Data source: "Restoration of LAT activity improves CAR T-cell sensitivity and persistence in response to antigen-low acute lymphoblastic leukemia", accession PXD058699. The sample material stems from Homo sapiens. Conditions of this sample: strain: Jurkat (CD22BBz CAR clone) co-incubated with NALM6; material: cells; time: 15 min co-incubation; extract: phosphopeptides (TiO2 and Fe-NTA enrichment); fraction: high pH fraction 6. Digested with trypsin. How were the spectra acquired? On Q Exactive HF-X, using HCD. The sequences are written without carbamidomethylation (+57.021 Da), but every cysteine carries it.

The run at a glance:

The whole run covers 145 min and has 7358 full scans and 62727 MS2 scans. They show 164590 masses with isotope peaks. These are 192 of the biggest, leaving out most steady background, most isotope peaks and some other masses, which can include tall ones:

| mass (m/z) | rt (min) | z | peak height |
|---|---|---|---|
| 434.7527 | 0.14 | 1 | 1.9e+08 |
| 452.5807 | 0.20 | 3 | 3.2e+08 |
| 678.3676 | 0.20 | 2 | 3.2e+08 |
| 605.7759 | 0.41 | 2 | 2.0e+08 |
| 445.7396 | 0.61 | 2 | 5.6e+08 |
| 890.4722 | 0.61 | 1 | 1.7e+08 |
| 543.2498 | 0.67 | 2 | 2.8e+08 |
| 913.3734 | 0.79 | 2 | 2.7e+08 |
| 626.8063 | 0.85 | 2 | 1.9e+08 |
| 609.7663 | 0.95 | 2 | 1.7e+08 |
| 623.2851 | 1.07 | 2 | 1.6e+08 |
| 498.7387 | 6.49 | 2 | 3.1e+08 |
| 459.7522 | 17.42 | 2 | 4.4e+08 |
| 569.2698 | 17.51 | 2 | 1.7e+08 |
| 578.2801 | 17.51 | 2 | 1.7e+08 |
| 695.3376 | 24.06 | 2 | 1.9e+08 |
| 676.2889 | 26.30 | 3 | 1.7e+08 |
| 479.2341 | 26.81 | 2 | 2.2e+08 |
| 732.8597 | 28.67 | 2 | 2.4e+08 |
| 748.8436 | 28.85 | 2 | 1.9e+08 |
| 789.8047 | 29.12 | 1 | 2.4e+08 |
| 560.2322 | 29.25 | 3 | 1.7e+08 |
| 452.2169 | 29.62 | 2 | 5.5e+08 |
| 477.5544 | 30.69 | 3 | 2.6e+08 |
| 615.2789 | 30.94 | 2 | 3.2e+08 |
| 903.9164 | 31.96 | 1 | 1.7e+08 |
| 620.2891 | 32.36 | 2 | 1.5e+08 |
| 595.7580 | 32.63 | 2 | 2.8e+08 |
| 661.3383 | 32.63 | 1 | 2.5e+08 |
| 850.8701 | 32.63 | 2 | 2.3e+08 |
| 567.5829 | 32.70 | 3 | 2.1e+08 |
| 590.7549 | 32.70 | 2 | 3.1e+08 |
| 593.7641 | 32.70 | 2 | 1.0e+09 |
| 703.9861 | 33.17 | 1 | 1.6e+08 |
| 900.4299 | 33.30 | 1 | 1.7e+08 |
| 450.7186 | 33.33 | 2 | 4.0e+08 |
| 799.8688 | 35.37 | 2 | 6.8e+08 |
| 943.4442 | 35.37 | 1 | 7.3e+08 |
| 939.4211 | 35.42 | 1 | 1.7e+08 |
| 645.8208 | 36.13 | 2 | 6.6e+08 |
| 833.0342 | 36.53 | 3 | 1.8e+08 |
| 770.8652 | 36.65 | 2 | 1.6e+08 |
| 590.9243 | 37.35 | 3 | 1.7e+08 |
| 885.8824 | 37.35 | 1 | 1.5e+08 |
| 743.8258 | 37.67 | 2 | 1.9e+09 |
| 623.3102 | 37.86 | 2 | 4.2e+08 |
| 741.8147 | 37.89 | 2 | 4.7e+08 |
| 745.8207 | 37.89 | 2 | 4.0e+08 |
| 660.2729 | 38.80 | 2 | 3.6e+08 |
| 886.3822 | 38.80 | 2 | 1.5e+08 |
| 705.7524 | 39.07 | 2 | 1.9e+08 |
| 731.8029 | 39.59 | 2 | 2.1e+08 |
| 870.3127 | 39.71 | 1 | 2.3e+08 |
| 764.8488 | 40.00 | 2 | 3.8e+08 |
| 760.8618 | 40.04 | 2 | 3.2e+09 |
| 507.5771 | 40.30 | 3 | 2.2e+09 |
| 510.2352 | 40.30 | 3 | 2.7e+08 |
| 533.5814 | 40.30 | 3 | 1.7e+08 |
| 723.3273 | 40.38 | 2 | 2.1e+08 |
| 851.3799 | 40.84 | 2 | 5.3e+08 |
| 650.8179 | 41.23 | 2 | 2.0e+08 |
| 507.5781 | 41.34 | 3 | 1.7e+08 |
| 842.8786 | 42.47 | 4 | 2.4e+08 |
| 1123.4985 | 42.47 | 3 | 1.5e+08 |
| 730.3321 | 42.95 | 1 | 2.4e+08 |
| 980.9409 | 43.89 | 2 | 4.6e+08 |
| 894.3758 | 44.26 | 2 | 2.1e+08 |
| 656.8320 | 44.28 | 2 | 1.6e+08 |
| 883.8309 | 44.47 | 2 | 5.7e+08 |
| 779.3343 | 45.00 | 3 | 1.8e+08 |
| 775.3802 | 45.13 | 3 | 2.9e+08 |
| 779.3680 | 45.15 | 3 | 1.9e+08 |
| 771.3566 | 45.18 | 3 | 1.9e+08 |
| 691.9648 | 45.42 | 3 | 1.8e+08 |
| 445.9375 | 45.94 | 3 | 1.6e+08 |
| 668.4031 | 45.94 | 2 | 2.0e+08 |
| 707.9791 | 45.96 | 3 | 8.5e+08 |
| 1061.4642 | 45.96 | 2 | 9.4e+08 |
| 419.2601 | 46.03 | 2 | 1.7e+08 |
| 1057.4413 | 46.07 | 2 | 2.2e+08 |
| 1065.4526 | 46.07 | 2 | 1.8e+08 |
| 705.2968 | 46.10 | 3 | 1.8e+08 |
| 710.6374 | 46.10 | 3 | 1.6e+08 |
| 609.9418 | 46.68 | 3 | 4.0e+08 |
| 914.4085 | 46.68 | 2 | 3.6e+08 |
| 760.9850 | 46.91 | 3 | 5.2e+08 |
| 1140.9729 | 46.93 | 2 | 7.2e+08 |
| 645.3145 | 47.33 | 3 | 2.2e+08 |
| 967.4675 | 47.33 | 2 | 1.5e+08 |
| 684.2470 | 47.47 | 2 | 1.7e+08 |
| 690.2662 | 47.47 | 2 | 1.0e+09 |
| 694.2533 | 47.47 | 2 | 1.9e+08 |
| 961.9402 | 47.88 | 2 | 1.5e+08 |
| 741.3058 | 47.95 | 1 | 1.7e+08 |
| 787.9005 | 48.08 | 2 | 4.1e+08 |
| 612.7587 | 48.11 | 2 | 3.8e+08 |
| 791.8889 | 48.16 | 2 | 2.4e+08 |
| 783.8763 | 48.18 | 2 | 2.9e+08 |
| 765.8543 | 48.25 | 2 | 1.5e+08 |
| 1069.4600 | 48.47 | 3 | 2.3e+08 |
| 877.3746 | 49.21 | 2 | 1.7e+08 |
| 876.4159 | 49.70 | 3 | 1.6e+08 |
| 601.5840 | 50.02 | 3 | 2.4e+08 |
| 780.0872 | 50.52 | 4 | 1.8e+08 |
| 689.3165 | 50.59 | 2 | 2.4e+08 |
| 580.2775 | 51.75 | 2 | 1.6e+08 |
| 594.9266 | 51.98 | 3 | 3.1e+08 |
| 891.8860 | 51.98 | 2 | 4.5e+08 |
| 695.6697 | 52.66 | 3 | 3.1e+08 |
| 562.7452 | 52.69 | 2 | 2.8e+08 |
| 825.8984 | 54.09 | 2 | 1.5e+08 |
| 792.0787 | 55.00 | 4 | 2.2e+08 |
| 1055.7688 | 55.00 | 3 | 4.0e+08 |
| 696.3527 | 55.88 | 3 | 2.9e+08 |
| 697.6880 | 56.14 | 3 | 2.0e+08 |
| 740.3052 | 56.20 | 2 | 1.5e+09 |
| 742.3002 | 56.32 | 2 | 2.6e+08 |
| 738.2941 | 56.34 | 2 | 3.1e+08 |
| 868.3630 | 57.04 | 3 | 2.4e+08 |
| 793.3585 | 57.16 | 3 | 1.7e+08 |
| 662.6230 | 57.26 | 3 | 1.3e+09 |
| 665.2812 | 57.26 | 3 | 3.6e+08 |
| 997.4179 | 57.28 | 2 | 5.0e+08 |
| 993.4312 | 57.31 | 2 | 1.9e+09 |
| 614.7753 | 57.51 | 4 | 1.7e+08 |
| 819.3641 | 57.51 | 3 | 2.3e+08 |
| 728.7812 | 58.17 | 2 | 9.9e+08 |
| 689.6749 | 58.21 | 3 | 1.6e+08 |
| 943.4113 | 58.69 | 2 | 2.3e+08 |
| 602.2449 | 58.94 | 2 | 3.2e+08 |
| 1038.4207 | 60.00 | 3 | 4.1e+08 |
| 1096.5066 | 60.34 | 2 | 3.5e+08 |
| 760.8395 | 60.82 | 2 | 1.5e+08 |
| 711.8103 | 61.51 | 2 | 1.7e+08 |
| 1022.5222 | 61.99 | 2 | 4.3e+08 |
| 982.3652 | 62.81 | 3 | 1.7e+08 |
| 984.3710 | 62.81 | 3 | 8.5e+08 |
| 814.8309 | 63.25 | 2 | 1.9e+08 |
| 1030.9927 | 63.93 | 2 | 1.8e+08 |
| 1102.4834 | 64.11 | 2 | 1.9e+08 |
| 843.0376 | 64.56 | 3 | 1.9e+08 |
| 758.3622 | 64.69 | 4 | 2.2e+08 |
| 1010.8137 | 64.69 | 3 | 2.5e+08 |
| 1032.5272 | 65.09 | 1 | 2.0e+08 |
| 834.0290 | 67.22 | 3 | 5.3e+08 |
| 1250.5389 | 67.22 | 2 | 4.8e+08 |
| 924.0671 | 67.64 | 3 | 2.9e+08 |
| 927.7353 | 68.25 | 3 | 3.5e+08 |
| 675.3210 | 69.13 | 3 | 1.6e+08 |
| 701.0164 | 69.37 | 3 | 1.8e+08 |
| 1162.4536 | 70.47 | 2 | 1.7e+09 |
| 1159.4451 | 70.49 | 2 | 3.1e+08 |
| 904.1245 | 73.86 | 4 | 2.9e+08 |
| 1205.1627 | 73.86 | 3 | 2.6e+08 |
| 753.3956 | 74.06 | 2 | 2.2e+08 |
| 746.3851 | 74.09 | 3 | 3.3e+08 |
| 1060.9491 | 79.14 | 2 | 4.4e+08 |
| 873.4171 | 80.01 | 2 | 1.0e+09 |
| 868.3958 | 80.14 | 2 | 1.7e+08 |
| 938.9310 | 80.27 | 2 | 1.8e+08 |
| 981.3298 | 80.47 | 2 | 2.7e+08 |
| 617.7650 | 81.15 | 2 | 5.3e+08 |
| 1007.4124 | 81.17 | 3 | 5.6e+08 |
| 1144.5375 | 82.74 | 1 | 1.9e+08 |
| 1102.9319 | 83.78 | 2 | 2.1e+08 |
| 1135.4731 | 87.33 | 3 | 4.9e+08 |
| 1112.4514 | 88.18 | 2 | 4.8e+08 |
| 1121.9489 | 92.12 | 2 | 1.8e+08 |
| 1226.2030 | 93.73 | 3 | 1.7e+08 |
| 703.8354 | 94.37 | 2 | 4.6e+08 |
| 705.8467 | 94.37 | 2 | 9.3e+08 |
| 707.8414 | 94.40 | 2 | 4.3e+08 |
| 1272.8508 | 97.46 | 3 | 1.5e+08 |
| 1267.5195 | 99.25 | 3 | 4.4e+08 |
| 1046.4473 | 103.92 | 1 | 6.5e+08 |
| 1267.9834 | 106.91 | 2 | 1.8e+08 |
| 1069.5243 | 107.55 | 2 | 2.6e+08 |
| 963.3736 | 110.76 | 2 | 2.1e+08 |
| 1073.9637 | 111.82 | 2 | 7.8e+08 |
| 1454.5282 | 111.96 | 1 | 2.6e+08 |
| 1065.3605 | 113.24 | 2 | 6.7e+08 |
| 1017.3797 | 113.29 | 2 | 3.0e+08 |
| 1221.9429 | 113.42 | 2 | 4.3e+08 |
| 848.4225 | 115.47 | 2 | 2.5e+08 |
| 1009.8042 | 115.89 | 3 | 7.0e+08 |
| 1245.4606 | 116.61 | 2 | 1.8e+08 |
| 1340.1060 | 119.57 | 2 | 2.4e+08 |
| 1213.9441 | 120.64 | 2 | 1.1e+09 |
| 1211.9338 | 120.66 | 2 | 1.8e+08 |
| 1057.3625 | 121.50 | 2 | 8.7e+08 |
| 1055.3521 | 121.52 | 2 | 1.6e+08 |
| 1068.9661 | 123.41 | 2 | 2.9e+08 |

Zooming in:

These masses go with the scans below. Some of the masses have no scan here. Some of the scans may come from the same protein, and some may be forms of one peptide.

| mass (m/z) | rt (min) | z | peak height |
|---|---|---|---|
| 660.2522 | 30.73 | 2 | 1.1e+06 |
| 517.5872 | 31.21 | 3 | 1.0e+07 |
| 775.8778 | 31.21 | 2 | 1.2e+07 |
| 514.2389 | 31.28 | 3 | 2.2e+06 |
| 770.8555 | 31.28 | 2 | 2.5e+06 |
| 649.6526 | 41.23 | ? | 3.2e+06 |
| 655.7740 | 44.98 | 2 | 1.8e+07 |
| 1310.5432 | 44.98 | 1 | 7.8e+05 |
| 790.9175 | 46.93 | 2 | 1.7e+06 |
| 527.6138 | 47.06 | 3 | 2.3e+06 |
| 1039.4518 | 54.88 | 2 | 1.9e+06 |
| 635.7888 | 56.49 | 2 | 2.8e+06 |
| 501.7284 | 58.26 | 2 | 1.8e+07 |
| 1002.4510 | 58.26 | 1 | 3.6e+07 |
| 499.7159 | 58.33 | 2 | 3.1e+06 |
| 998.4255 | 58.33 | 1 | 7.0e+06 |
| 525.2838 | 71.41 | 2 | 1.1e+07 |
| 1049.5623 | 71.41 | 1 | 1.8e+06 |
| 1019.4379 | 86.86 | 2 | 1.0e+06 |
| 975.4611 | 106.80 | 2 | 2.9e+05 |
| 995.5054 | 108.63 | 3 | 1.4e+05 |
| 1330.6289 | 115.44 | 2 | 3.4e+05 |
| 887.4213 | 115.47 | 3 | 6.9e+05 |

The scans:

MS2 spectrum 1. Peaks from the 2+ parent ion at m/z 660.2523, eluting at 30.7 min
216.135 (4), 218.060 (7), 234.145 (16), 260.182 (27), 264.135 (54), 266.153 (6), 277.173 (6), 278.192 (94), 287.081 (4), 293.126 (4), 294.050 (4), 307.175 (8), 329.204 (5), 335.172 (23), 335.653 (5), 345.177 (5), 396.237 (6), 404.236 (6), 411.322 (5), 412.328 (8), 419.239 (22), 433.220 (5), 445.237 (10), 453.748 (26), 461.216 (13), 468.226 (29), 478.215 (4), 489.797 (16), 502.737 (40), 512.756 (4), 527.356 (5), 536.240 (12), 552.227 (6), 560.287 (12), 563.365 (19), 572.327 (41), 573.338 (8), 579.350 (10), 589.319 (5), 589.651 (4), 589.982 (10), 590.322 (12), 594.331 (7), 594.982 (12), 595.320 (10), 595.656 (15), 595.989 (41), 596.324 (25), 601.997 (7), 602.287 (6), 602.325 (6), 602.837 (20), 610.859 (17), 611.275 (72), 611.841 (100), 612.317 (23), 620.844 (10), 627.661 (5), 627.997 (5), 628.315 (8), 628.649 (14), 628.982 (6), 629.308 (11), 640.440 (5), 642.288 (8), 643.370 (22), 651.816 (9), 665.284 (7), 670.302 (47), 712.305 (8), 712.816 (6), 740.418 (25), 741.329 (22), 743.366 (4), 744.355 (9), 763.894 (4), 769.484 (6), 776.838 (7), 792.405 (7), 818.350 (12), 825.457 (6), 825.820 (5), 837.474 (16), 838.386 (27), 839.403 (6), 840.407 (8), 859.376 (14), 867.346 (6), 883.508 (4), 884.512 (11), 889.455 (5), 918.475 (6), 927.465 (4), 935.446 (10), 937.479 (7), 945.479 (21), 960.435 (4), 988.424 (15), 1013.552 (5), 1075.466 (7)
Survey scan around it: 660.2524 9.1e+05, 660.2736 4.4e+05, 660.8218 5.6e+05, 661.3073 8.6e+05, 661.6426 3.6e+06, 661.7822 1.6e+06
Putative IDs:
- GCS[Phospho]PPAPAGS[Phospho]PR[Label:13C(6)] (prob. 0.99)
Source protein: Protein FAM117A (FAM117A, Q9C073)
Annotated peaks: [(218.060, "b2"), (260.182, "y2-H2O"), (266.153, "int PPA"), (278.192, "y2"), (287.081, "b3-H3PO4"), (335.653, "y6++"), (404.236, "y4-H3PO4"), (419.239, "y9-H3PO4++"), (468.226, "y9++"), (502.737, "y10-H3PO4++"), (552.227, "b6-H3PO4"), (572.327, "y6-H3PO4"), (643.370, "y7-H3PO4"), (670.302, "y6"), (740.418, "y8-H3PO4"), (741.329, "y7"), (837.474, "y9-H3PO4"), (838.386, "y8"), (935.446, "y9")]

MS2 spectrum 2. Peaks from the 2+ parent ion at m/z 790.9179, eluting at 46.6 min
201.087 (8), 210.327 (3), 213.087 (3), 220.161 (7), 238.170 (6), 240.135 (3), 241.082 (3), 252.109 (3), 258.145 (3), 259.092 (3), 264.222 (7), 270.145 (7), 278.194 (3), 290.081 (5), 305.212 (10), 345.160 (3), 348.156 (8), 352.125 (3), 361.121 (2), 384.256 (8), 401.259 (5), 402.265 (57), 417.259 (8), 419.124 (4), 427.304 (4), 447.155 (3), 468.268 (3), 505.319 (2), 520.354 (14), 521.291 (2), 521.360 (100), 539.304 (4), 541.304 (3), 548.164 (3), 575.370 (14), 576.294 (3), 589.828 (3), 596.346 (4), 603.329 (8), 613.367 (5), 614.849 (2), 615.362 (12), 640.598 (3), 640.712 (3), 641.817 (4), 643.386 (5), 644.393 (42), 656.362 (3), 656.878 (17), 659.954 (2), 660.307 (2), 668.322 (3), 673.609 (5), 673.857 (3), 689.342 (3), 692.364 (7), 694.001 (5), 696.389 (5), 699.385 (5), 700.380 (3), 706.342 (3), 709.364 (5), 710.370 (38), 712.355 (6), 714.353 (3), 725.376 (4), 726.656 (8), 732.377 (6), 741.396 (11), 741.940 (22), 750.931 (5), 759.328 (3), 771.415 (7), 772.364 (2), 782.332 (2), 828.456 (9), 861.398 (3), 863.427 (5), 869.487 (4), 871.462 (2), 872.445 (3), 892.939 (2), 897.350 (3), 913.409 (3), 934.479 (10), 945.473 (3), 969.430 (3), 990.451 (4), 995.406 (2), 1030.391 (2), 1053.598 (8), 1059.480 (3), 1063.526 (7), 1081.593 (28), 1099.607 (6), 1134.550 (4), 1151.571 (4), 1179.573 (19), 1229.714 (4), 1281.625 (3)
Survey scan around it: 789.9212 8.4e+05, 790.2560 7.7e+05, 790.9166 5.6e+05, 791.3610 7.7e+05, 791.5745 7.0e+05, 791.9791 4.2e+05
Putative IDs:
- IGT[Phospho]PTR[Label:13C(6)]PCPLPPGK[Label:2H(4)] (prob. 0.60)
Source protein: Epidermal growth factor receptor substrate 15 (EPS15, P42566), if the peptide is right
Annotated peaks: [(305.212, "y3"), (352.125, "b3"), (384.256, "y4-H2O"), (402.265, "y4"), (541.304, "b10-H3PO4++"), (589.828, "b11-H3PO4++"), (615.362, "y11++"), (656.878, "y12-H3PO4++"), (712.355, "b6"), (725.376, "y13-H2O++"), (741.940, "precursor-H3PO4++"), (869.487, "y8"), (871.462, "b8-H3PO4"), (969.430, "b8"), (1081.593, "b10-H3PO4"), (1151.571, "a10"), (1179.573, "b10"), (1229.714, "y11")]

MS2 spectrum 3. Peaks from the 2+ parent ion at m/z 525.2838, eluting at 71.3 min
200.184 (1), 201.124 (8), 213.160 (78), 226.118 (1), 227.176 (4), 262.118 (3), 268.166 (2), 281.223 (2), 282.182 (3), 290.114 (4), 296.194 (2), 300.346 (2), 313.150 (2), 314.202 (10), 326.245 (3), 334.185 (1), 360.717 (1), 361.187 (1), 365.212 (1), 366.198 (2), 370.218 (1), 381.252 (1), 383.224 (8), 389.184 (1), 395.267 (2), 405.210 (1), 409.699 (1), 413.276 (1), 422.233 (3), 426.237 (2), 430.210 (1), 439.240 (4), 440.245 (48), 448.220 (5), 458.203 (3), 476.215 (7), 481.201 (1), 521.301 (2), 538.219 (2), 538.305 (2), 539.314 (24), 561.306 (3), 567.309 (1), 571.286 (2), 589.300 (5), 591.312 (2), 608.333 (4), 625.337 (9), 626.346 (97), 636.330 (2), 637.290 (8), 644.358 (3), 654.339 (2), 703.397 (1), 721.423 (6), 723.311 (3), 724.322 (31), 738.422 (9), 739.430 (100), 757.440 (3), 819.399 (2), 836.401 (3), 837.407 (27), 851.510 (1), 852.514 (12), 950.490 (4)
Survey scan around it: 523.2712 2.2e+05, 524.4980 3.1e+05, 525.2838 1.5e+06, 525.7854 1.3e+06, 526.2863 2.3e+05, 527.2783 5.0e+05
Putative IDs:
- VLISVGS[Phospho]YK[Label:2H(4)] (prob. 0.99)
Source protein: Guanine nucleotide exchange protein SMCR8 (SMCR8, Q8TEV9)
Annotated peaks: [(201.124, "int IS"), (213.160, "b2"), (227.176, "int LI"), (314.202, "y2"), (326.245, "b3"), (370.218, "y7-H3PO4++"), (383.224, "y3-H3PO4"), (395.267, "b4-H2O"), (413.276, "b4"), (440.245, "y4-H3PO4"), (481.201, "y3"), (538.219, "y4"), (539.314, "y5-H3PO4"), (626.346, "y6-H3PO4"), (637.290, "y5"), (724.322, "y6"), (739.430, "y7-H3PO4"), (819.399, "y7-H2O"), (837.407, "y7"), (852.514, "y8-H3PO4"), (950.490, "y8")]

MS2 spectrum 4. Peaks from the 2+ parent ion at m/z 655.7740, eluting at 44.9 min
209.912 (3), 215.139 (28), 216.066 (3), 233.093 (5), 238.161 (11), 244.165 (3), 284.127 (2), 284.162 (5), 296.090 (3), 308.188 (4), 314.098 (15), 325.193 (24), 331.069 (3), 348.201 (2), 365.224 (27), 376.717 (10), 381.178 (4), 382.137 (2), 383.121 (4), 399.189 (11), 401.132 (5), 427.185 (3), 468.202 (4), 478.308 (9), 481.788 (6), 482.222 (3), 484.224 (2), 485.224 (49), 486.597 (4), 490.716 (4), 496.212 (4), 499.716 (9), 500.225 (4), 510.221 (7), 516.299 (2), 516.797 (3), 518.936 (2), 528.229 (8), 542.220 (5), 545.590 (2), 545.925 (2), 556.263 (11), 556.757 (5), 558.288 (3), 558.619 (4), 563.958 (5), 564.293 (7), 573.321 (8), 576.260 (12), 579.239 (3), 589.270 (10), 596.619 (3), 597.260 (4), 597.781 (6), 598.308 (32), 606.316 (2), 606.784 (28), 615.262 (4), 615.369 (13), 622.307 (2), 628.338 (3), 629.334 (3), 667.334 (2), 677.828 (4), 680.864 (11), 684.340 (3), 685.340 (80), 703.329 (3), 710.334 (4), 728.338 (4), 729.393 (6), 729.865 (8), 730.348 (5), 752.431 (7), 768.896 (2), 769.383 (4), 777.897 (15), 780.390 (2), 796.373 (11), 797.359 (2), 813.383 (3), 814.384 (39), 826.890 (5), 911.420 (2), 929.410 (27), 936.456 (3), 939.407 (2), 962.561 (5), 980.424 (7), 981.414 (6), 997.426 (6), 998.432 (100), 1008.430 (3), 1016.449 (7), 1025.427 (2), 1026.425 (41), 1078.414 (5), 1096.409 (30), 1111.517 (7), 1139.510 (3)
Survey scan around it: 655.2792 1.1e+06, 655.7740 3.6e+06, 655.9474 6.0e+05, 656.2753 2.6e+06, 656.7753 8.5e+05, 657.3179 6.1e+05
Putative IDs:
- TLS[Phospho]DESLCSGR[Label:13C(6)] (prob. 0.99)
Source protein: Signal-induced proliferation-associated 1-like protein 3 (SIPA1L3, O60292)
Annotated peaks: [(215.139, "b2"), (238.161, "y2"), (284.162, "b3-H3PO4"), (325.193, "y3"), (382.137, "b3"), (399.189, "b4-H3PO4"), (468.202, "y4-NH3"), (485.224, "y4"), (499.716, "y9-H3PO4++"), (528.229, "b5-H3PO4"), (556.263, "y10-H3PO4++"), (598.308, "y5"), (606.784, "precursor-H3PO4++"), (615.262, "b6-H3PO4"), (667.334, "y6-H2O"), (685.340, "y6"), (796.373, "y7-H2O"), (797.359, "y7-NH3"), (814.384, "y7"), (929.410, "y8"), (998.432, "y9-H3PO4"), (1096.409, "y9"), (1111.517, "y10-H3PO4")]

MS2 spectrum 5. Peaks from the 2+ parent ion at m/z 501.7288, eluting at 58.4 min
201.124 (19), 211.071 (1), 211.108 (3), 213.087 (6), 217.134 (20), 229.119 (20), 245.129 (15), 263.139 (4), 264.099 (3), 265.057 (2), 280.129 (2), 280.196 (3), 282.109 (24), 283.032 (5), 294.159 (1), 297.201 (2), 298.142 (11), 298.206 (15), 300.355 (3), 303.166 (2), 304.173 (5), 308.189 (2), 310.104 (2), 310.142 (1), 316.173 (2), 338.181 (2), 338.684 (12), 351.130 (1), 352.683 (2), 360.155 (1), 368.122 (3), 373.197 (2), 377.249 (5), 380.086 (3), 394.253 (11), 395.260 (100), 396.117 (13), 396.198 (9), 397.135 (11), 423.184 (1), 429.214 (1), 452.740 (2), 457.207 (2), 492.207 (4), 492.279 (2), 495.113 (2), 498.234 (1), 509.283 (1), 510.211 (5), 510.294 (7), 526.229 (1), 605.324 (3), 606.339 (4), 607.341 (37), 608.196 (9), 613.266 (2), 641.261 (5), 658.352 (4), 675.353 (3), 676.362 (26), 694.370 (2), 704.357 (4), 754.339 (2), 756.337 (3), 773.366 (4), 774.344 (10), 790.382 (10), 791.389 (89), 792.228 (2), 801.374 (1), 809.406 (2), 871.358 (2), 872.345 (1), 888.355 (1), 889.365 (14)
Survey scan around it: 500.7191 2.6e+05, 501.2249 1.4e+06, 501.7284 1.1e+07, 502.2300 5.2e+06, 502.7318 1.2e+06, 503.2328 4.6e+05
Putative IDs:
- LDS[Phospho]PDPFK[Label:2H(4)] (prob. 0.99)
Source protein: Epidermal growth factor receptor substrate 15 (EPS15, P42566)
Annotated peaks: [(201.124, "a2"), (211.108, "b2-H2O"), (213.087, "int PD"), (217.134, "int PF-CO"), (229.119, "b2"), (245.129, "int PF"), (265.057, "int S[Phospho]P"), (280.196, "y2-H2O"), (283.032, "int DS[Phospho]"), (298.142, "b3-H3PO4"), (298.206, "y2"), (304.173, "y5++"), (310.142, "int PDP"), (338.684, "y6-H3PO4++"), (360.155, "int DPF"), (368.122, "a3"), (377.249, "y3-H2O"), (380.086, "int DS[Phospho]P"), (395.260, "y3"), (396.117, "b3"), (396.198, "y7-H3PO4++"), (452.740, "precursor-H3PO4++"), (457.207, "int PDPF"), (492.279, "y4-H2O"), (495.113, "int DS[Phospho]PD"), (607.341, "y5"), (608.196, "b5"), (676.362, "y6-H3PO4"), (754.339, "b7-H3PO4"), (756.337, "y6-H2O"), (774.344, "y6"), (791.389, "y7-H3PO4"), (871.358, "y7-H2O"), (872.345, "y7-NH3"), (889.365, "y7")]

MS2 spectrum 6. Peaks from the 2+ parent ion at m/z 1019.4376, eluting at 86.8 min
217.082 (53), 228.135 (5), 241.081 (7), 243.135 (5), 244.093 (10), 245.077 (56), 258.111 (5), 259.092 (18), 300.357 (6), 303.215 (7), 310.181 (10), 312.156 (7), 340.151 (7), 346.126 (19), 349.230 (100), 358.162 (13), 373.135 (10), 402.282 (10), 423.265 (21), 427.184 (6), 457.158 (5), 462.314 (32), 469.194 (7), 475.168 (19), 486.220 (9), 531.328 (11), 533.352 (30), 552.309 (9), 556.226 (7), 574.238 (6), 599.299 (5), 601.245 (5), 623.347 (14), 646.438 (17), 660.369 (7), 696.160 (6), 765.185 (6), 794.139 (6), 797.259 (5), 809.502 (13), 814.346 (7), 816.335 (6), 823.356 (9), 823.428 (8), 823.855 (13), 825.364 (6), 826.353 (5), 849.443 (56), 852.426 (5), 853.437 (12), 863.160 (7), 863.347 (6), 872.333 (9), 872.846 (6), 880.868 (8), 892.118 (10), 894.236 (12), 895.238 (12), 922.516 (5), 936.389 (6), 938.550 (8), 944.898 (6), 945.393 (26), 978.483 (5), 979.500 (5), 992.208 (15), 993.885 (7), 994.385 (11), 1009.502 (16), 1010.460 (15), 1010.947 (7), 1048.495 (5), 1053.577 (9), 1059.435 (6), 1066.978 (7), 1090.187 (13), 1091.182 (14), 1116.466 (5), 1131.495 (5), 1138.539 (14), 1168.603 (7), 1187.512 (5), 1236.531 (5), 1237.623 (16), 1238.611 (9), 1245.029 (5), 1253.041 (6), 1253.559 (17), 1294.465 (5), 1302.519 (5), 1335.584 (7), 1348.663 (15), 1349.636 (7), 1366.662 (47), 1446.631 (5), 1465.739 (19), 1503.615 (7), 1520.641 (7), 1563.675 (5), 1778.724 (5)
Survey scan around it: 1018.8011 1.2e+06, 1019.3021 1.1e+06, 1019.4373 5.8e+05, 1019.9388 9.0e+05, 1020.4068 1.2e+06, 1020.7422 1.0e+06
Putative IDs:
- SEEEVES[Phospho]DDEYLALPAR[Label:13C(6)] (prob. 0.99)
Source protein: Centrosomal protein of 68 kDa (CEP68, Q76N32)
Annotated peaks: [(217.082, "b2"), (340.151, "int EEV-H2O"), (346.126, "b3"), (349.230, "y3"), (358.162, "int EEV"), (457.158, "b4-H2O"), (462.314, "y4"), (475.168, "b4"), (533.352, "y5"), (556.226, "b5-H2O"), (574.238, "b5"), (646.438, "y6"), (809.502, "y7"), (938.550, "y8"), (1053.577, "y9"), (1168.603, "y10"), (1237.623, "y11-H3PO4"), (1294.465, "b11-H3PO4"), (1335.584, "y11"), (1366.662, "y12-H3PO4"), (1446.631, "y12-H2O"), (1465.739, "y13-H3PO4")]

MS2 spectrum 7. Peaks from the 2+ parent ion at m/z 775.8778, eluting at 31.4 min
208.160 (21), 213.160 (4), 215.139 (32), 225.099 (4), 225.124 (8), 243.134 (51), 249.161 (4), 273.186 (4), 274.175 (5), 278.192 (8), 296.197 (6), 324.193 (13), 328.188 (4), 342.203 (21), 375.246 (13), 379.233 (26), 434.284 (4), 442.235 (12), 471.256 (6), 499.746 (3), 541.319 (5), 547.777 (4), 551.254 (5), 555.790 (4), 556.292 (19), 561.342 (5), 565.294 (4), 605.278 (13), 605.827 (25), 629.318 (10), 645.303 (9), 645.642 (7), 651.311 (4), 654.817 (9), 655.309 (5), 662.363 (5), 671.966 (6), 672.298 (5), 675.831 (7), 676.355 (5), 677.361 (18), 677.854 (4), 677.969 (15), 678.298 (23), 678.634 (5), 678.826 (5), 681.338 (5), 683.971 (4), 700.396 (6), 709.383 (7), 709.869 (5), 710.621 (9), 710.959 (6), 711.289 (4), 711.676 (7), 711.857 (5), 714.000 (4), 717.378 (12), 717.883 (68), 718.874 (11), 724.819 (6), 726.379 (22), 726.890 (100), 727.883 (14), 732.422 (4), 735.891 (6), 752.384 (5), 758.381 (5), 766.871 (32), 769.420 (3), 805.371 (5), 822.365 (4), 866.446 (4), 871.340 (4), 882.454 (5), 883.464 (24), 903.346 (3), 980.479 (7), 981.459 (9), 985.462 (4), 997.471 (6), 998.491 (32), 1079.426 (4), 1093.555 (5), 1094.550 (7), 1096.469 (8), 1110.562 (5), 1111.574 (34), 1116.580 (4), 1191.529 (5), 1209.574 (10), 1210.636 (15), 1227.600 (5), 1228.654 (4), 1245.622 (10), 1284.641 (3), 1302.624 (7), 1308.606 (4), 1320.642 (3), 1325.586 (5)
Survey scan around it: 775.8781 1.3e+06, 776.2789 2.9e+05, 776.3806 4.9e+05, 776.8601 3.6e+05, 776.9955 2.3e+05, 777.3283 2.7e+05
Putative IDs:
- ELVLDNS[Phospho]R[Label:13C(6)]SNEGK[Label:2H(4)] (prob. 0.95)
- ELVLDNSR[Label:13C(6)]S[Phospho]NEGK[Label:2H(4)] (prob. 0.05)
Source protein: Acidic leucine-rich nuclear phosphoprotein 32 family member A (ANP32A, P39687)
Annotated peaks, assuming the first: [(208.160, "y2"), (213.160, "int LV"), (215.139, "a2"), (225.124, "b2-H2O"), (243.134, "b2"), (324.193, "b3-H2O"), (328.188, "int VLD"), (342.203, "b3"), (442.235, "y8-H3PO4++"), (499.746, "y9-H3PO4++"), (556.292, "y10-H3PO4++"), (605.278, "y10++"), (605.827, "y11-H3PO4++"), (654.817, "y11++"), (662.363, "y12-H3PO4++"), (672.298, "b11++"), (700.396, "y6"), (726.890, "precursor-H3PO4++"), (766.871, "precursor-H2O++"), (769.420, "y7-H3PO4"), (883.464, "y8-H3PO4"), (998.491, "y9-H3PO4"), (1079.426, "y9-NH3"), (1096.469, "y9"), (1111.574, "y10-H3PO4"), (1116.580, "b10-H3PO4"), (1191.529, "y10-H2O"), (1209.574, "y10"), (1210.636, "y11-H3PO4"), (1245.622, "b11-H3PO4"), (1302.624, "b12-H3PO4"), (1308.606, "y11"), (1325.586, "b11-H2O")]

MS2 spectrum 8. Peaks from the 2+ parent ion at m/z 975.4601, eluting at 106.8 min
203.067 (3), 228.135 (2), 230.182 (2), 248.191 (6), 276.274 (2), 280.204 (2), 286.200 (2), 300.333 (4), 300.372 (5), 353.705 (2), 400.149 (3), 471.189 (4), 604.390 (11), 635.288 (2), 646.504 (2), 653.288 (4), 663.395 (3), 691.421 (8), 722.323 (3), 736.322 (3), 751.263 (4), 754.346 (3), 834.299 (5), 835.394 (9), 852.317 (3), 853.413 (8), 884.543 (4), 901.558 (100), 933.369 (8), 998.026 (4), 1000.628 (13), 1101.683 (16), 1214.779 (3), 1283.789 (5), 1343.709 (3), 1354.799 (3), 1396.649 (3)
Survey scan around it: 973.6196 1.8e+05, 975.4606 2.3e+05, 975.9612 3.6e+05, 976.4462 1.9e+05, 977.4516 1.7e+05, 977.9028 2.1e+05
Putative IDs:
- SDS[Phospho]QAS[Phospho]LTVPLSPQVVR[Label:13C(6)] (prob. 0.85)
- S[Phospho]DSQAS[Phospho]LTVPLSPQVVR[Label:13C(6)] (prob. 0.10)
Source protein: Guanine nucleotide exchange protein SMCR8 (SMCR8, Q8TEV9)
Annotated peaks, assuming the first: [(203.067, "b2"), (228.135, "int QV"), (400.149, "b4-H3PO4"), (471.189, "b5-H3PO4"), (604.390, "y5"), (691.421, "y6"), (751.263, "b7-H3PO4"), (852.317, "b8-H3PO4"), (901.558, "y8"), (1000.628, "y9"), (1101.683, "y10"), (1283.789, "y12-H3PO4")]

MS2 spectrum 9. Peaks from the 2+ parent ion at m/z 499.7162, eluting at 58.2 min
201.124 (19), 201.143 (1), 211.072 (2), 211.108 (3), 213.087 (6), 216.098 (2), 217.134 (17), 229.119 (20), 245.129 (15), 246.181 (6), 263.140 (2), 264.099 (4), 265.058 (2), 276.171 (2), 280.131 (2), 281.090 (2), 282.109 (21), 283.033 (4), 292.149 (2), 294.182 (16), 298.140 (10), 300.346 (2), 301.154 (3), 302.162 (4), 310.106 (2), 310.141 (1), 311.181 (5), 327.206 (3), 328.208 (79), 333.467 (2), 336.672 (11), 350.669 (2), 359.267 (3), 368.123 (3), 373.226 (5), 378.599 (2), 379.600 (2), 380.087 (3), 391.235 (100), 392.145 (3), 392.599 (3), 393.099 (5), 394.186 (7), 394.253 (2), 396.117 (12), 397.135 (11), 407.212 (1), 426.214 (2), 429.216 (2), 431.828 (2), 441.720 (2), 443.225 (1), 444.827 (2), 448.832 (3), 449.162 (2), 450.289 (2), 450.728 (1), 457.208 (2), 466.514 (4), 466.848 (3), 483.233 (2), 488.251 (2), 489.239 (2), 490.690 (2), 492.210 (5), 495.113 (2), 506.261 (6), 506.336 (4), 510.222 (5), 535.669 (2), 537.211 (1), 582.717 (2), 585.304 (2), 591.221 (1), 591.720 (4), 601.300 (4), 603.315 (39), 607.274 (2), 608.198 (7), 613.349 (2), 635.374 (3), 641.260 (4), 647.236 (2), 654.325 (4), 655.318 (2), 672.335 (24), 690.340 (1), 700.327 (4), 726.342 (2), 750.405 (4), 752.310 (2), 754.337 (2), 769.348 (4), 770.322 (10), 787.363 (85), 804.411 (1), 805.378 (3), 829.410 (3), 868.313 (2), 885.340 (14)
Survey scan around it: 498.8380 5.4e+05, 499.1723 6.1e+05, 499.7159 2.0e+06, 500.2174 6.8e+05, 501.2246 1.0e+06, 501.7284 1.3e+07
Relative to scan 5, the neutral mass is about 4.03 Da lighter. The peaks in common include scan 5's b2, b3 and b5. Moved by the same mass, divided by the ion's charge: that scan's y2 to 294.182, y3 to 391.235, y5 to 603.315, y5++ to 302.162, y7 to 885.340.
Putative IDs:
- LDS[Phospho]PDPFK (prob. 0.99)
Source protein: Epidermal growth factor receptor substrate 15 (EPS15, P42566)
Annotated peaks: [(201.124, "a2"), (211.108, "b2-H2O"), (213.087, "int PD"), (217.134, "int PF-CO"), (229.119, "b2"), (245.129, "int PF"), (265.058, "int S[Phospho]P"), (276.171, "y2-H2O"), (283.033, "int DS[Phospho]"), (294.182, "y2"), (298.140, "b3-H3PO4"), (302.162, "y5++"), (310.141, "int PDP"), (336.672, "y6-H3PO4++"), (368.123, "a3"), (373.226, "y3-H2O"), (380.087, "int DS[Phospho]P"), (391.235, "y3"), (394.186, "y7-H3PO4++"), (396.117, "b3"), (450.728, "precursor-H3PO4++"), (457.208, "int PDPF"), (488.251, "y4-H2O"), (489.239, "y4-NH3"), (495.113, "int DS[Phospho]PD"), (506.261, "y4"), (510.222, "b5-H3PO4"), (585.304, "y5-H2O"), (603.315, "y5"), (607.274, "b6-H3PO4"), (608.198, "b5"), (672.335, "y6-H3PO4"), (752.310, "y6-H2O"), (754.337, "b7-H3PO4"), (787.363, "y7-H3PO4"), (868.313, "y7-NH3"), (885.340, "y7")]

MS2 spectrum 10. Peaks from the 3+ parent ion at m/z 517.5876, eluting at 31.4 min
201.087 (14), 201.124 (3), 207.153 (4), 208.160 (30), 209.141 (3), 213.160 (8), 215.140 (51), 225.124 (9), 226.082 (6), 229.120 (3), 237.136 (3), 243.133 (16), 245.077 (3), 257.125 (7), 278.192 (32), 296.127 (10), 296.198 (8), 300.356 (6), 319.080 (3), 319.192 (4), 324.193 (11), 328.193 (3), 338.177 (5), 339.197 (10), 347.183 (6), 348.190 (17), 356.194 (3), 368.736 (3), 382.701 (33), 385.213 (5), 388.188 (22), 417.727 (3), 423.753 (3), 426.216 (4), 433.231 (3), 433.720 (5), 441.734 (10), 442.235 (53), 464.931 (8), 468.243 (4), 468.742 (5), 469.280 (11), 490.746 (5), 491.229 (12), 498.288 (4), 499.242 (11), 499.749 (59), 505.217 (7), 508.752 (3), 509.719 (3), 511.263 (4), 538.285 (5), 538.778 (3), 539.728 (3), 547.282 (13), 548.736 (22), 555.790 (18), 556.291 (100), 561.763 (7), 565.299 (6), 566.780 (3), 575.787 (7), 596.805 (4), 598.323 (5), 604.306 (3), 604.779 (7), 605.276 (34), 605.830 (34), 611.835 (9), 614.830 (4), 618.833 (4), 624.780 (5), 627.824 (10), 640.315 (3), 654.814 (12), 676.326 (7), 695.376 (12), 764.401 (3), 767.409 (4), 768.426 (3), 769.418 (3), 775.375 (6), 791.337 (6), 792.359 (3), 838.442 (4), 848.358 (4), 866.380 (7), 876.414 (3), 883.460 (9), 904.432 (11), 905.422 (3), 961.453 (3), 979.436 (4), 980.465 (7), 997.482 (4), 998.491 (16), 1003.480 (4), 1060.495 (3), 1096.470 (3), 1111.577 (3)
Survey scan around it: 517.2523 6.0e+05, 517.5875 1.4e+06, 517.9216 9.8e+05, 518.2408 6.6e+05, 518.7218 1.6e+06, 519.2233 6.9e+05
Same neutral mass as scan 7, at another charge and at about the same time. Shared peaks include scan 7's b2, y2, y9, y10++ and y11++.
Putative IDs:
- ELVLDNS[Phospho]R[Label:13C(6)]SNEGK[Label:2H(4)] (prob. 0.80)
- ELVLDNSR[Label:13C(6)]S[Phospho]NEGK[Label:2H(4)] (prob. 0.20)
Source protein: Acidic leucine-rich nuclear phosphoprotein 32 family member A (ANP32A, P39687)
Annotated peaks, assuming the first: [(201.124, "int LD-CO"), (208.160, "y2"), (213.160, "int LV"), (215.140, "a2"), (225.124, "b2-H2O"), (229.120, "int LD"), (243.133, "b2"), (319.192, "y3-H2O"), (324.193, "b3-H2O"), (385.213, "y7-H3PO4++"), (433.231, "y4-H2O"), (442.235, "y8-H3PO4++"), (491.229, "y8++"), (499.749, "y9-H3PO4++"), (538.285, "y5"), (539.728, "y9-H2O++"), (548.736, "y9++"), (556.291, "y10-H3PO4++"), (605.276, "y10++"), (605.830, "y11-H3PO4++"), (654.814, "y11++"), (769.418, "y7-H3PO4"), (883.460, "y8-H3PO4"), (998.491, "y9-H3PO4"), (1096.470, "y9"), (1111.577, "y10-H3PO4")]

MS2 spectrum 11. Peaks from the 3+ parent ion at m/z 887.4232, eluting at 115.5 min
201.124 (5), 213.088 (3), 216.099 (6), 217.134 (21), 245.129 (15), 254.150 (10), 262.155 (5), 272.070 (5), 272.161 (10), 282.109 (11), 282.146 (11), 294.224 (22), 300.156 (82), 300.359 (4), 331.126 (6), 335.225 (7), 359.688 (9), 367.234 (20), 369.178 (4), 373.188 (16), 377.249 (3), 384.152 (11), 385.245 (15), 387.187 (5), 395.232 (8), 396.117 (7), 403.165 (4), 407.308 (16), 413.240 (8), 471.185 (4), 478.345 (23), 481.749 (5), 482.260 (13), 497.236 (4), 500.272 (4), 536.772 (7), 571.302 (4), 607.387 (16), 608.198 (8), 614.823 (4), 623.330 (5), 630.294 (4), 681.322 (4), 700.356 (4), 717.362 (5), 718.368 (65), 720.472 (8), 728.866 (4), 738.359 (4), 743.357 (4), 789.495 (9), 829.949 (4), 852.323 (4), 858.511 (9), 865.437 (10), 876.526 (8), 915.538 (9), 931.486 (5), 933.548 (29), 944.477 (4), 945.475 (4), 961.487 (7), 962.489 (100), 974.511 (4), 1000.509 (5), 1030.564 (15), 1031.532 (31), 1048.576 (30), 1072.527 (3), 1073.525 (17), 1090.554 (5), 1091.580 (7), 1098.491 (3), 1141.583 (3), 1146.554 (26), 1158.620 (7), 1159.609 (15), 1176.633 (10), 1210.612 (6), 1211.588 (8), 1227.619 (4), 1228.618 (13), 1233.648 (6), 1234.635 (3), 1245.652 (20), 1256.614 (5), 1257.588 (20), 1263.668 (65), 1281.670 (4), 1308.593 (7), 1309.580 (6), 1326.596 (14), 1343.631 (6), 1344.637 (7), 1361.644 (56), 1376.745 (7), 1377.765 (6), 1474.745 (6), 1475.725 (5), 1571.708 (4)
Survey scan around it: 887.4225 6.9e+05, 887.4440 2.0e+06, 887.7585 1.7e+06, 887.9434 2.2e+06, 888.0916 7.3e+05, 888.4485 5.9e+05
Putative IDs:
- LDS[Phospho]PDPFK[Label:2H(4)]LNDPFQPFPGNDSPK[Label:2H(4)] (prob. 0.99)
Source protein: Epidermal growth factor receptor substrate 15 (EPS15, P42566)
Annotated peaks: [(201.124, "a2"), (335.225, "y3"), (359.688, "y7++"), (373.188, "int PFQ"), (377.249, "int PFK[Label:2H(4)]"), (384.152, "int PGND"), (396.117, "b3"), (471.185, "int PGNDS"), (481.749, "y9++"), (500.272, "b9-H3PO4++"), (536.772, "y10-H2O++"), (608.198, "b5"), (700.356, "y7-H2O"), (718.368, "y7"), (852.323, "b7"), (865.437, "y8"), (944.477, "y9-H2O"), (945.475, "y9-H2O 13C"), (962.489, "y9"), (1073.525, "y10-NH3"), (1090.554, "y10"), (1228.618, "b11-H3PO4"), (1308.593, "b11-H2O"), (1326.596, "b11")]

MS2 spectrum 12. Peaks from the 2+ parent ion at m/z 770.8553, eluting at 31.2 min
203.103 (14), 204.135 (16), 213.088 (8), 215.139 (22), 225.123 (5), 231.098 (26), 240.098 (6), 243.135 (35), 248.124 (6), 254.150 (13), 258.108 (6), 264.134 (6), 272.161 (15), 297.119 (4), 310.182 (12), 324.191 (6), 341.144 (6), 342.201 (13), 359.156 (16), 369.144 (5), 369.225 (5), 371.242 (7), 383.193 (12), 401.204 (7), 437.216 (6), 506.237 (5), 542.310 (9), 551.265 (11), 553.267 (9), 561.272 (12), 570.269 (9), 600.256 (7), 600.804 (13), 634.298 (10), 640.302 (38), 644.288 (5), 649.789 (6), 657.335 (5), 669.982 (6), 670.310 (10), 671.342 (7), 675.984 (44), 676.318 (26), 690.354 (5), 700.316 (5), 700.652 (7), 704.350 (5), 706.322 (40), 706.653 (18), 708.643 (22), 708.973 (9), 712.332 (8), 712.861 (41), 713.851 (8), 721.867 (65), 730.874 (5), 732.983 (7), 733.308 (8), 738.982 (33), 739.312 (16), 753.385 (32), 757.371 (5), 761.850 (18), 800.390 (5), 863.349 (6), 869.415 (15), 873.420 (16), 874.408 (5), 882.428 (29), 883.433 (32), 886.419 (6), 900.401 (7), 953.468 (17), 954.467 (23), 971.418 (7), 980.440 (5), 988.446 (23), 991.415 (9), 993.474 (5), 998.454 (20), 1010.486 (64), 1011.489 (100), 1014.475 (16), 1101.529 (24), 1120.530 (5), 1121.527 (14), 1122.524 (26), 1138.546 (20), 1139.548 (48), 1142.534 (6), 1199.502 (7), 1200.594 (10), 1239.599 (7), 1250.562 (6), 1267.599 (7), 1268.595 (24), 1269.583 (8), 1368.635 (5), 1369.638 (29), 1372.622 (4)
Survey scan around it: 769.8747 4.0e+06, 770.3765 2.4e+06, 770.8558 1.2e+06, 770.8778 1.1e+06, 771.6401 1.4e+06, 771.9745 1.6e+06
Compared with scan 7, this peptide measures about 10.04 Da lighter. The peaks in common include that scan's b2 and b3. Moved by the same mass, divided by the ion's charge: that scan's y6 to 690.354, y10 to 1199.502, y10++ to 600.256, y11++ to 649.789.
Putative IDs:
- ELVLDNS[Phospho]RSNEGK (prob. 0.90)
- ELVLDNSRS[Phospho]NEGK (prob. 0.10)
Source protein: Acidic leucine-rich nuclear phosphoprotein 32 family member A (ANP32A, P39687)
Annotated peaks, assuming the first: [(204.135, "y2"), (215.139, "a2"), (225.123, "b2-H2O"), (243.135, "b2"), (324.191, "b3-H2O"), (342.201, "b3"), (437.216, "y8-H3PO4++"), (551.265, "y10-H3PO4++"), (600.256, "y10++"), (600.804, "y11-H3PO4++"), (649.789, "y11++"), (657.335, "y12-H3PO4++"), (690.354, "y6"), (721.867, "precursor-H3PO4++"), (753.385, "b7-H3PO4"), (761.850, "precursor-H2O++"), (873.420, "y8-H3PO4"), (988.446, "y9-H3PO4"), (1101.529, "y10-H3PO4"), (1199.502, "y10"), (1200.594, "y11-H3PO4"), (1239.599, "b11-H3PO4")]

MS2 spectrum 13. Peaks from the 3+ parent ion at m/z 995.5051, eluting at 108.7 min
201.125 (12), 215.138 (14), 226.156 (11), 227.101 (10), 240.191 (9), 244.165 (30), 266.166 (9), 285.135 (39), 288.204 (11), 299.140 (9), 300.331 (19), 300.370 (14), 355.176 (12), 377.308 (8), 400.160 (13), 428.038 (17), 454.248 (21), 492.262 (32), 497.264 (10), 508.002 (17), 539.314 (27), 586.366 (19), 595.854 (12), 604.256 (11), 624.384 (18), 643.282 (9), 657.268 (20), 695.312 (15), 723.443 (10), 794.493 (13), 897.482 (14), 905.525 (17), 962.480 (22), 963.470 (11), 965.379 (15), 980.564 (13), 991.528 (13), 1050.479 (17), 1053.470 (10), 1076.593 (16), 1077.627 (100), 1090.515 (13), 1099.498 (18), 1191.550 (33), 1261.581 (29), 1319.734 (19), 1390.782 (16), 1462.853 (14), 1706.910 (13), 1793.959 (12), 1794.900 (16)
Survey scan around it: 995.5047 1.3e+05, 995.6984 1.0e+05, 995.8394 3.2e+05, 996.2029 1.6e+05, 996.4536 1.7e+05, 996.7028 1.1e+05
Putative IDs:
- FHDTSS[Phospho]PLLISGTSAAELPWAVK[Label:2H(4)]PEDK[Label:2H(4)] (prob. 0.75)
- FHDTS[Phospho]SPLLISGTSAAELPWAVK[Label:2H(4)]PEDK[Label:2H(4)] (prob. 0.15)
- FHDT[Phospho]SSPLLISGTSAAELPWAVK[Label:2H(4)]PEDK[Label:2H(4)] (prob. 0.05)
Source protein: Epidermal growth factor receptor substrate 15 (EPS15, P42566)
Annotated peaks, assuming the first: [(201.125, "int IS"), (227.101, "int PE"), (266.166, "y2"), (285.135, "b2"), (355.176, "int PWA"), (400.160, "b3"), (454.248, "int PWAV"), (492.262, "y4"), (539.314, "y9++"), (586.366, "int PWAVK[Label:2H(4)]"), (595.854, "y10++"), (624.384, "y5"), (657.268, "b6-H3PO4"), (723.443, "y6"), (794.493, "y7"), (897.482, "y17++"), (965.379, "b8"), (980.564, "y8"), (1077.627, "y9"), (1191.550, "b10"), (1319.734, "y11"), (1390.782, "y12"), (1706.910, "y16"), (1793.959, "y17")]

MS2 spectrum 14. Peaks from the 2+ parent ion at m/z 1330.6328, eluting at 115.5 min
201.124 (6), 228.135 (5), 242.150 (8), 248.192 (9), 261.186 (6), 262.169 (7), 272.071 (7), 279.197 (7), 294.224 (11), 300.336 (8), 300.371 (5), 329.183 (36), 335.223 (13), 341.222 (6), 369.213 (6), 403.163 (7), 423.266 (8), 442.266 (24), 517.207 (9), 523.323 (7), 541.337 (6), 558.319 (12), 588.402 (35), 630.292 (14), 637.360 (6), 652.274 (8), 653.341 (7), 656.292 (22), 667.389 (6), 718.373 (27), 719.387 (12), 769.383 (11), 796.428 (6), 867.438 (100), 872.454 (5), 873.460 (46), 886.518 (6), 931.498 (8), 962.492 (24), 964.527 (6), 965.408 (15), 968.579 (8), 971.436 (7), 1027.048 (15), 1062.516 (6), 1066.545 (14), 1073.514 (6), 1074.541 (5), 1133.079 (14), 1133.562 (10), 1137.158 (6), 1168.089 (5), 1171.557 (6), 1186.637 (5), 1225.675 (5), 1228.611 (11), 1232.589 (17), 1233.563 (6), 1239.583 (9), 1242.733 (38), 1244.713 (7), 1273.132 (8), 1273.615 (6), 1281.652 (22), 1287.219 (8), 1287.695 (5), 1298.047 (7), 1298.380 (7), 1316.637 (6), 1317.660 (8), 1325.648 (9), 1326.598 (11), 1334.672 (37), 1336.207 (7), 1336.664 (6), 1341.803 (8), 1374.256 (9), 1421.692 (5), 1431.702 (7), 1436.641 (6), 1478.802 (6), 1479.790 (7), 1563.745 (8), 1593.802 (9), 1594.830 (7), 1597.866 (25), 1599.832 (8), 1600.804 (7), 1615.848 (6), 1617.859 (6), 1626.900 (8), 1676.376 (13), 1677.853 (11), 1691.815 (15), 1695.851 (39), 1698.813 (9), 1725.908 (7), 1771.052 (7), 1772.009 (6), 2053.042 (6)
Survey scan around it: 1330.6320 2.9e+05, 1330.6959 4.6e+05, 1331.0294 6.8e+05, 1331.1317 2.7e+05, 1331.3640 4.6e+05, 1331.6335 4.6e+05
Putative IDs:
- LDS[Phospho]PDPFLK[Label:2H(4)]NDPFQPFPGNDSPK[Label:2H(4)] (prob. 0.60)
- LDS[Phospho]PDPFK[Label:2H(4)]LNDPFQPFPGNDSPK[Label:2H(4)] (prob. 0.15)
Annotated peaks, assuming the first: [(201.124, "a2"), (248.192, "y2"), (335.223, "y3"), (718.373, "y7"), (867.438, "b8-H3PO4"), (962.492, "y9"), (965.408, "b8"), (1027.048, "y18++"), (1133.079, "y20++"), (1228.611, "b11-H3PO4"), (1281.652, "precursor-H3PO4++"), (1317.660, "y12-NH3"), (1326.598, "b11"), (1334.672, "y12"), (1431.702, "y13-H2O"), (1563.745, "y14"), (1600.804, "b14-H3PO4"), (1677.853, "y15-H2O"), (1695.851, "y15")]

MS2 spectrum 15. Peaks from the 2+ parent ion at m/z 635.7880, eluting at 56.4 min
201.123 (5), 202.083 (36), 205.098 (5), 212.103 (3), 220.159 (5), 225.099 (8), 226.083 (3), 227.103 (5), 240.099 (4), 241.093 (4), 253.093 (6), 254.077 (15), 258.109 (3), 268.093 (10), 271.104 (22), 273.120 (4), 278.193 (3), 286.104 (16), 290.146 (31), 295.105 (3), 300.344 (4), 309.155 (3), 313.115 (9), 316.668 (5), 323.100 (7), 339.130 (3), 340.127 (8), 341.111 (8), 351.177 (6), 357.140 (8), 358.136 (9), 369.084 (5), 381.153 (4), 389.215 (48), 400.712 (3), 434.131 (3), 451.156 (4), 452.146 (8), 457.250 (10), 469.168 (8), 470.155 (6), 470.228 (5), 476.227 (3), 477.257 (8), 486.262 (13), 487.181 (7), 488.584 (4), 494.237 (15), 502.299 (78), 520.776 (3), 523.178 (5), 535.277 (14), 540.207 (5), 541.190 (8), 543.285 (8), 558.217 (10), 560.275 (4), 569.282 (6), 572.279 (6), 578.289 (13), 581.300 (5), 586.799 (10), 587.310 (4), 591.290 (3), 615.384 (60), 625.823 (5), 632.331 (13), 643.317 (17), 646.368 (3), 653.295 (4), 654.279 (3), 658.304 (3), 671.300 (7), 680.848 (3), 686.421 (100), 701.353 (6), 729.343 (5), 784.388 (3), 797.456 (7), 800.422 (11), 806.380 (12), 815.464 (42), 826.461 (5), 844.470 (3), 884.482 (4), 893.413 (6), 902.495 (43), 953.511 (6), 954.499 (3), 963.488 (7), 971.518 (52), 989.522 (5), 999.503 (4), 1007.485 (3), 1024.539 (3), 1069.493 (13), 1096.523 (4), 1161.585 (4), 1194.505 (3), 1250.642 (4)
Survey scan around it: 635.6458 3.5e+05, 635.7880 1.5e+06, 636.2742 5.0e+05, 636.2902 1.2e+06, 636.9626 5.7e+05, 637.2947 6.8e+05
Putative IDs:
- SNS[Phospho]SEALLVDR (prob. 0.99)
Source protein: Coiled-coil domain-containing protein 120 (CCDC120, Q96HB5)
Annotated peaks: [(202.083, "b2"), (271.104, "b3-H3PO4"), (273.120, "y2-NH3"), (290.146, "y2"), (358.136, "b4-H3PO4"), (369.084, "b3"), (389.215, "y3"), (486.262, "y9-H3PO4++"), (487.181, "b5-H3PO4"), (502.299, "y4"), (543.285, "y10-H3PO4++"), (558.217, "b6-H3PO4"), (586.799, "precursor-H3PO4++"), (615.384, "y5"), (671.300, "b7-H3PO4"), (686.421, "y6"), (784.388, "b8-H3PO4"), (797.456, "y7-H2O"), (815.464, "y7"), (884.482, "y8-H2O"), (902.495, "y8"), (971.518, "y9-H3PO4"), (1069.493, "y9")]

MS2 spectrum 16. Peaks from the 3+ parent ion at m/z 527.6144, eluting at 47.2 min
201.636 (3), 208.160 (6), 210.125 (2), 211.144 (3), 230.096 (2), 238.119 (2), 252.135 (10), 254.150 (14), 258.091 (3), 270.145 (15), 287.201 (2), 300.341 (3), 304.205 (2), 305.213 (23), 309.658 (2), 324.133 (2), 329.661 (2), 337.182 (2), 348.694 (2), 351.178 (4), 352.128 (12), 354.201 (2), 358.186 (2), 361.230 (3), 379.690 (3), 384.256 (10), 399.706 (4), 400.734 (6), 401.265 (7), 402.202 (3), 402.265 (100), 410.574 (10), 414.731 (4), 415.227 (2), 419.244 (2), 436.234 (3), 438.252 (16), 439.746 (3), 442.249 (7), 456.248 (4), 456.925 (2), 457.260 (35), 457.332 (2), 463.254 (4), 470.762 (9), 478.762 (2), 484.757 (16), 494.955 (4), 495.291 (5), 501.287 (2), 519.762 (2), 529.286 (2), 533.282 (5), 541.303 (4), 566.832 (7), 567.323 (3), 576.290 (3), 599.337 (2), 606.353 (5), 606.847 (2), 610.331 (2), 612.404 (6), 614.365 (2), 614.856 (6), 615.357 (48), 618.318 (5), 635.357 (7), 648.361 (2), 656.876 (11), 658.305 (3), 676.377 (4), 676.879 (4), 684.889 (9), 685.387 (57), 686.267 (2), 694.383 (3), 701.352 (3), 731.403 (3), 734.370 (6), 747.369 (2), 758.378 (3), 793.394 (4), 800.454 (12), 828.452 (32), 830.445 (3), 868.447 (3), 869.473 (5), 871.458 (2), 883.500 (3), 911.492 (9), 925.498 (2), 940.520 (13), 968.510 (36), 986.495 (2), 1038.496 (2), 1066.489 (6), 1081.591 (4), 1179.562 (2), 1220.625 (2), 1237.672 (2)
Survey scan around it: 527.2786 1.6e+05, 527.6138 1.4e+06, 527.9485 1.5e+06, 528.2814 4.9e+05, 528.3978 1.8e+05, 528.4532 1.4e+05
Putative IDs:
- IGT[Phospho]PTR[Label:13C(6)]PCPLPPGK[Label:2H(4)] (prob. 0.99)
Source protein: Epidermal growth factor receptor substrate 15 (EPS15, P42566)
Annotated peaks: [(201.636, "y4++"), (208.160, "y2"), (211.144, "int PL"), (230.096, "int PC-CO"), (252.135, "int PPG"), (254.150, "b3-H3PO4"), (258.091, "int PC"), (287.201, "y3-H2O"), (305.213, "y3"), (324.133, "a3"), (352.128, "b3"), (361.230, "int PTR[Label:13C(6)]"), (384.256, "y4-H2O"), (402.265, "y4"), (410.574, "y11+++"), (436.234, "b8-H3PO4++"), (484.757, "b9-H3PO4++"), (494.955, "precursor-H3PO4+++"), (495.291, "precursor-H3PO4+++ 13C"), (541.303, "b10-H3PO4++"), (566.832, "y10++"), (606.353, "y11-H2O++"), (606.847, "y11-NH3++"), (612.404, "y6"), (615.357, "y11++"), (656.876, "y12-H3PO4++"), (685.387, "y13-H3PO4++"), (734.370, "y13++"), (871.458, "b8-H3PO4"), (968.510, "b9-H3PO4"), (1038.496, "a9"), (1066.489, "b9"), (1081.591, "b10-H3PO4"), (1179.562, "b10")]

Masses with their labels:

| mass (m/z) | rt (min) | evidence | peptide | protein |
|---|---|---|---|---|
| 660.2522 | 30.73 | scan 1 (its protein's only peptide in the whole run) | GCS[Phospho]PPAPAGS[Phospho]PR[Label:13C(6)] | FAM117A (rests on one peptide) |
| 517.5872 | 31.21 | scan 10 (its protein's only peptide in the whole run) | ELVLDNS[Phospho]R[Label:13C(6)]SNEGK[Label:2H(4)] (site uncertain) | ANP32A (rests on one peptide) |
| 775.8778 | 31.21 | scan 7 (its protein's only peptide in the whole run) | ELVLDNS[Phospho]R[Label:13C(6)]SNEGK[Label:2H(4)] (site uncertain) | ANP32A (rests on one peptide) |
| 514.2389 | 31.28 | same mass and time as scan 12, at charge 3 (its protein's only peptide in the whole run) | ELVLDNS[Phospho]RSNEGK (site uncertain) | ANP32A (rests on one peptide) |
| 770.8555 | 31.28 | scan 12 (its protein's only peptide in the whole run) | ELVLDNS[Phospho]RSNEGK (site uncertain) | ANP32A (rests on one peptide) |
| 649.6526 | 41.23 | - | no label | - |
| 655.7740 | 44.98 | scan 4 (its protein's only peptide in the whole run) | TLS[Phospho]DESLCSGR[Label:13C(6)] | SIPA1L3 (rests on one peptide) |
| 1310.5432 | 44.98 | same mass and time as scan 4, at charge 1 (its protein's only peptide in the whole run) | TLS[Phospho]DESLCSGR[Label:13C(6)] | SIPA1L3 (rests on one peptide) |
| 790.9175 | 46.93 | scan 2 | IGT[Phospho]PTR[Label:13C(6)]PCPLPPGK[Label:2H(4)] (uncertain) | EPS15, if the peptide is right |
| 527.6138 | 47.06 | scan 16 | IGT[Phospho]PTR[Label:13C(6)]PCPLPPGK[Label:2H(4)] | EPS15 |
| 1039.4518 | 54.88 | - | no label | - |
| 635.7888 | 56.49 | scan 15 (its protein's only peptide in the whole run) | SNS[Phospho]SEALLVDR | CCDC120 (rests on one peptide) |
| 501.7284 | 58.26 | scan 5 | LDS[Phospho]PDPFK[Label:2H(4)] | EPS15 |
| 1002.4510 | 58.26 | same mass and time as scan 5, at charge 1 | LDS[Phospho]PDPFK[Label:2H(4)] | EPS15 |
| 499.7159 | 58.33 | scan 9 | LDS[Phospho]PDPFK | EPS15 |
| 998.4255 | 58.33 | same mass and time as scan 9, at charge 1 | LDS[Phospho]PDPFK | EPS15 |
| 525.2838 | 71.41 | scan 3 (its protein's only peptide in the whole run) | VLISVGS[Phospho]YK[Label:2H(4)] | SMCR8 (rests on one peptide) |
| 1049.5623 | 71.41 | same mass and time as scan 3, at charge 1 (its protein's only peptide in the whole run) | VLISVGS[Phospho]YK[Label:2H(4)] | SMCR8 (rests on one peptide) |
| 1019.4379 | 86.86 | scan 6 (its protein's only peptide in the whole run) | SEEEVES[Phospho]DDEYLALPAR[Label:13C(6)] | CEP68 (rests on one peptide) |
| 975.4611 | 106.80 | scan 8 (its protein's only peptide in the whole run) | SDS[Phospho]QAS[Phospho]LTVPLSPQVVR[Label:13C(6)] (site uncertain) | SMCR8 (rests on one peptide) |
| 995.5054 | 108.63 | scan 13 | FHDTSS[Phospho]PLLISGTSAAELPWAVK[Label:2H(4)]PEDK[Label:2H(4)] (site uncertain) | EPS15 |
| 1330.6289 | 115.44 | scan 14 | LDS[Phospho]PDPFLK[Label:2H(4)]NDPFQPFPGNDSPK[Label:2H(4)] (uncertain) | - |
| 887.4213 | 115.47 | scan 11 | LDS[Phospho]PDPFK[Label:2H(4)]LNDPFQPFPGNDSPK[Label:2H(4)] | EPS15 |

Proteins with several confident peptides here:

- Scans 3 and 8: 2 peptides of Guanine nucleotide exchange protein SMCR8 (SMCR8, Q8TEV9). These scans cover residues 411-419 and 487-503 of its 937 residues.
- Scans 5, 9, 11, 13 and 16: 4 peptides of Epidermal growth factor receptor substrate 15 (EPS15, P42566). These scans cover residues 103-129, 775-788 and 794-816 of its 896 residues. Scan 2 may belong here too.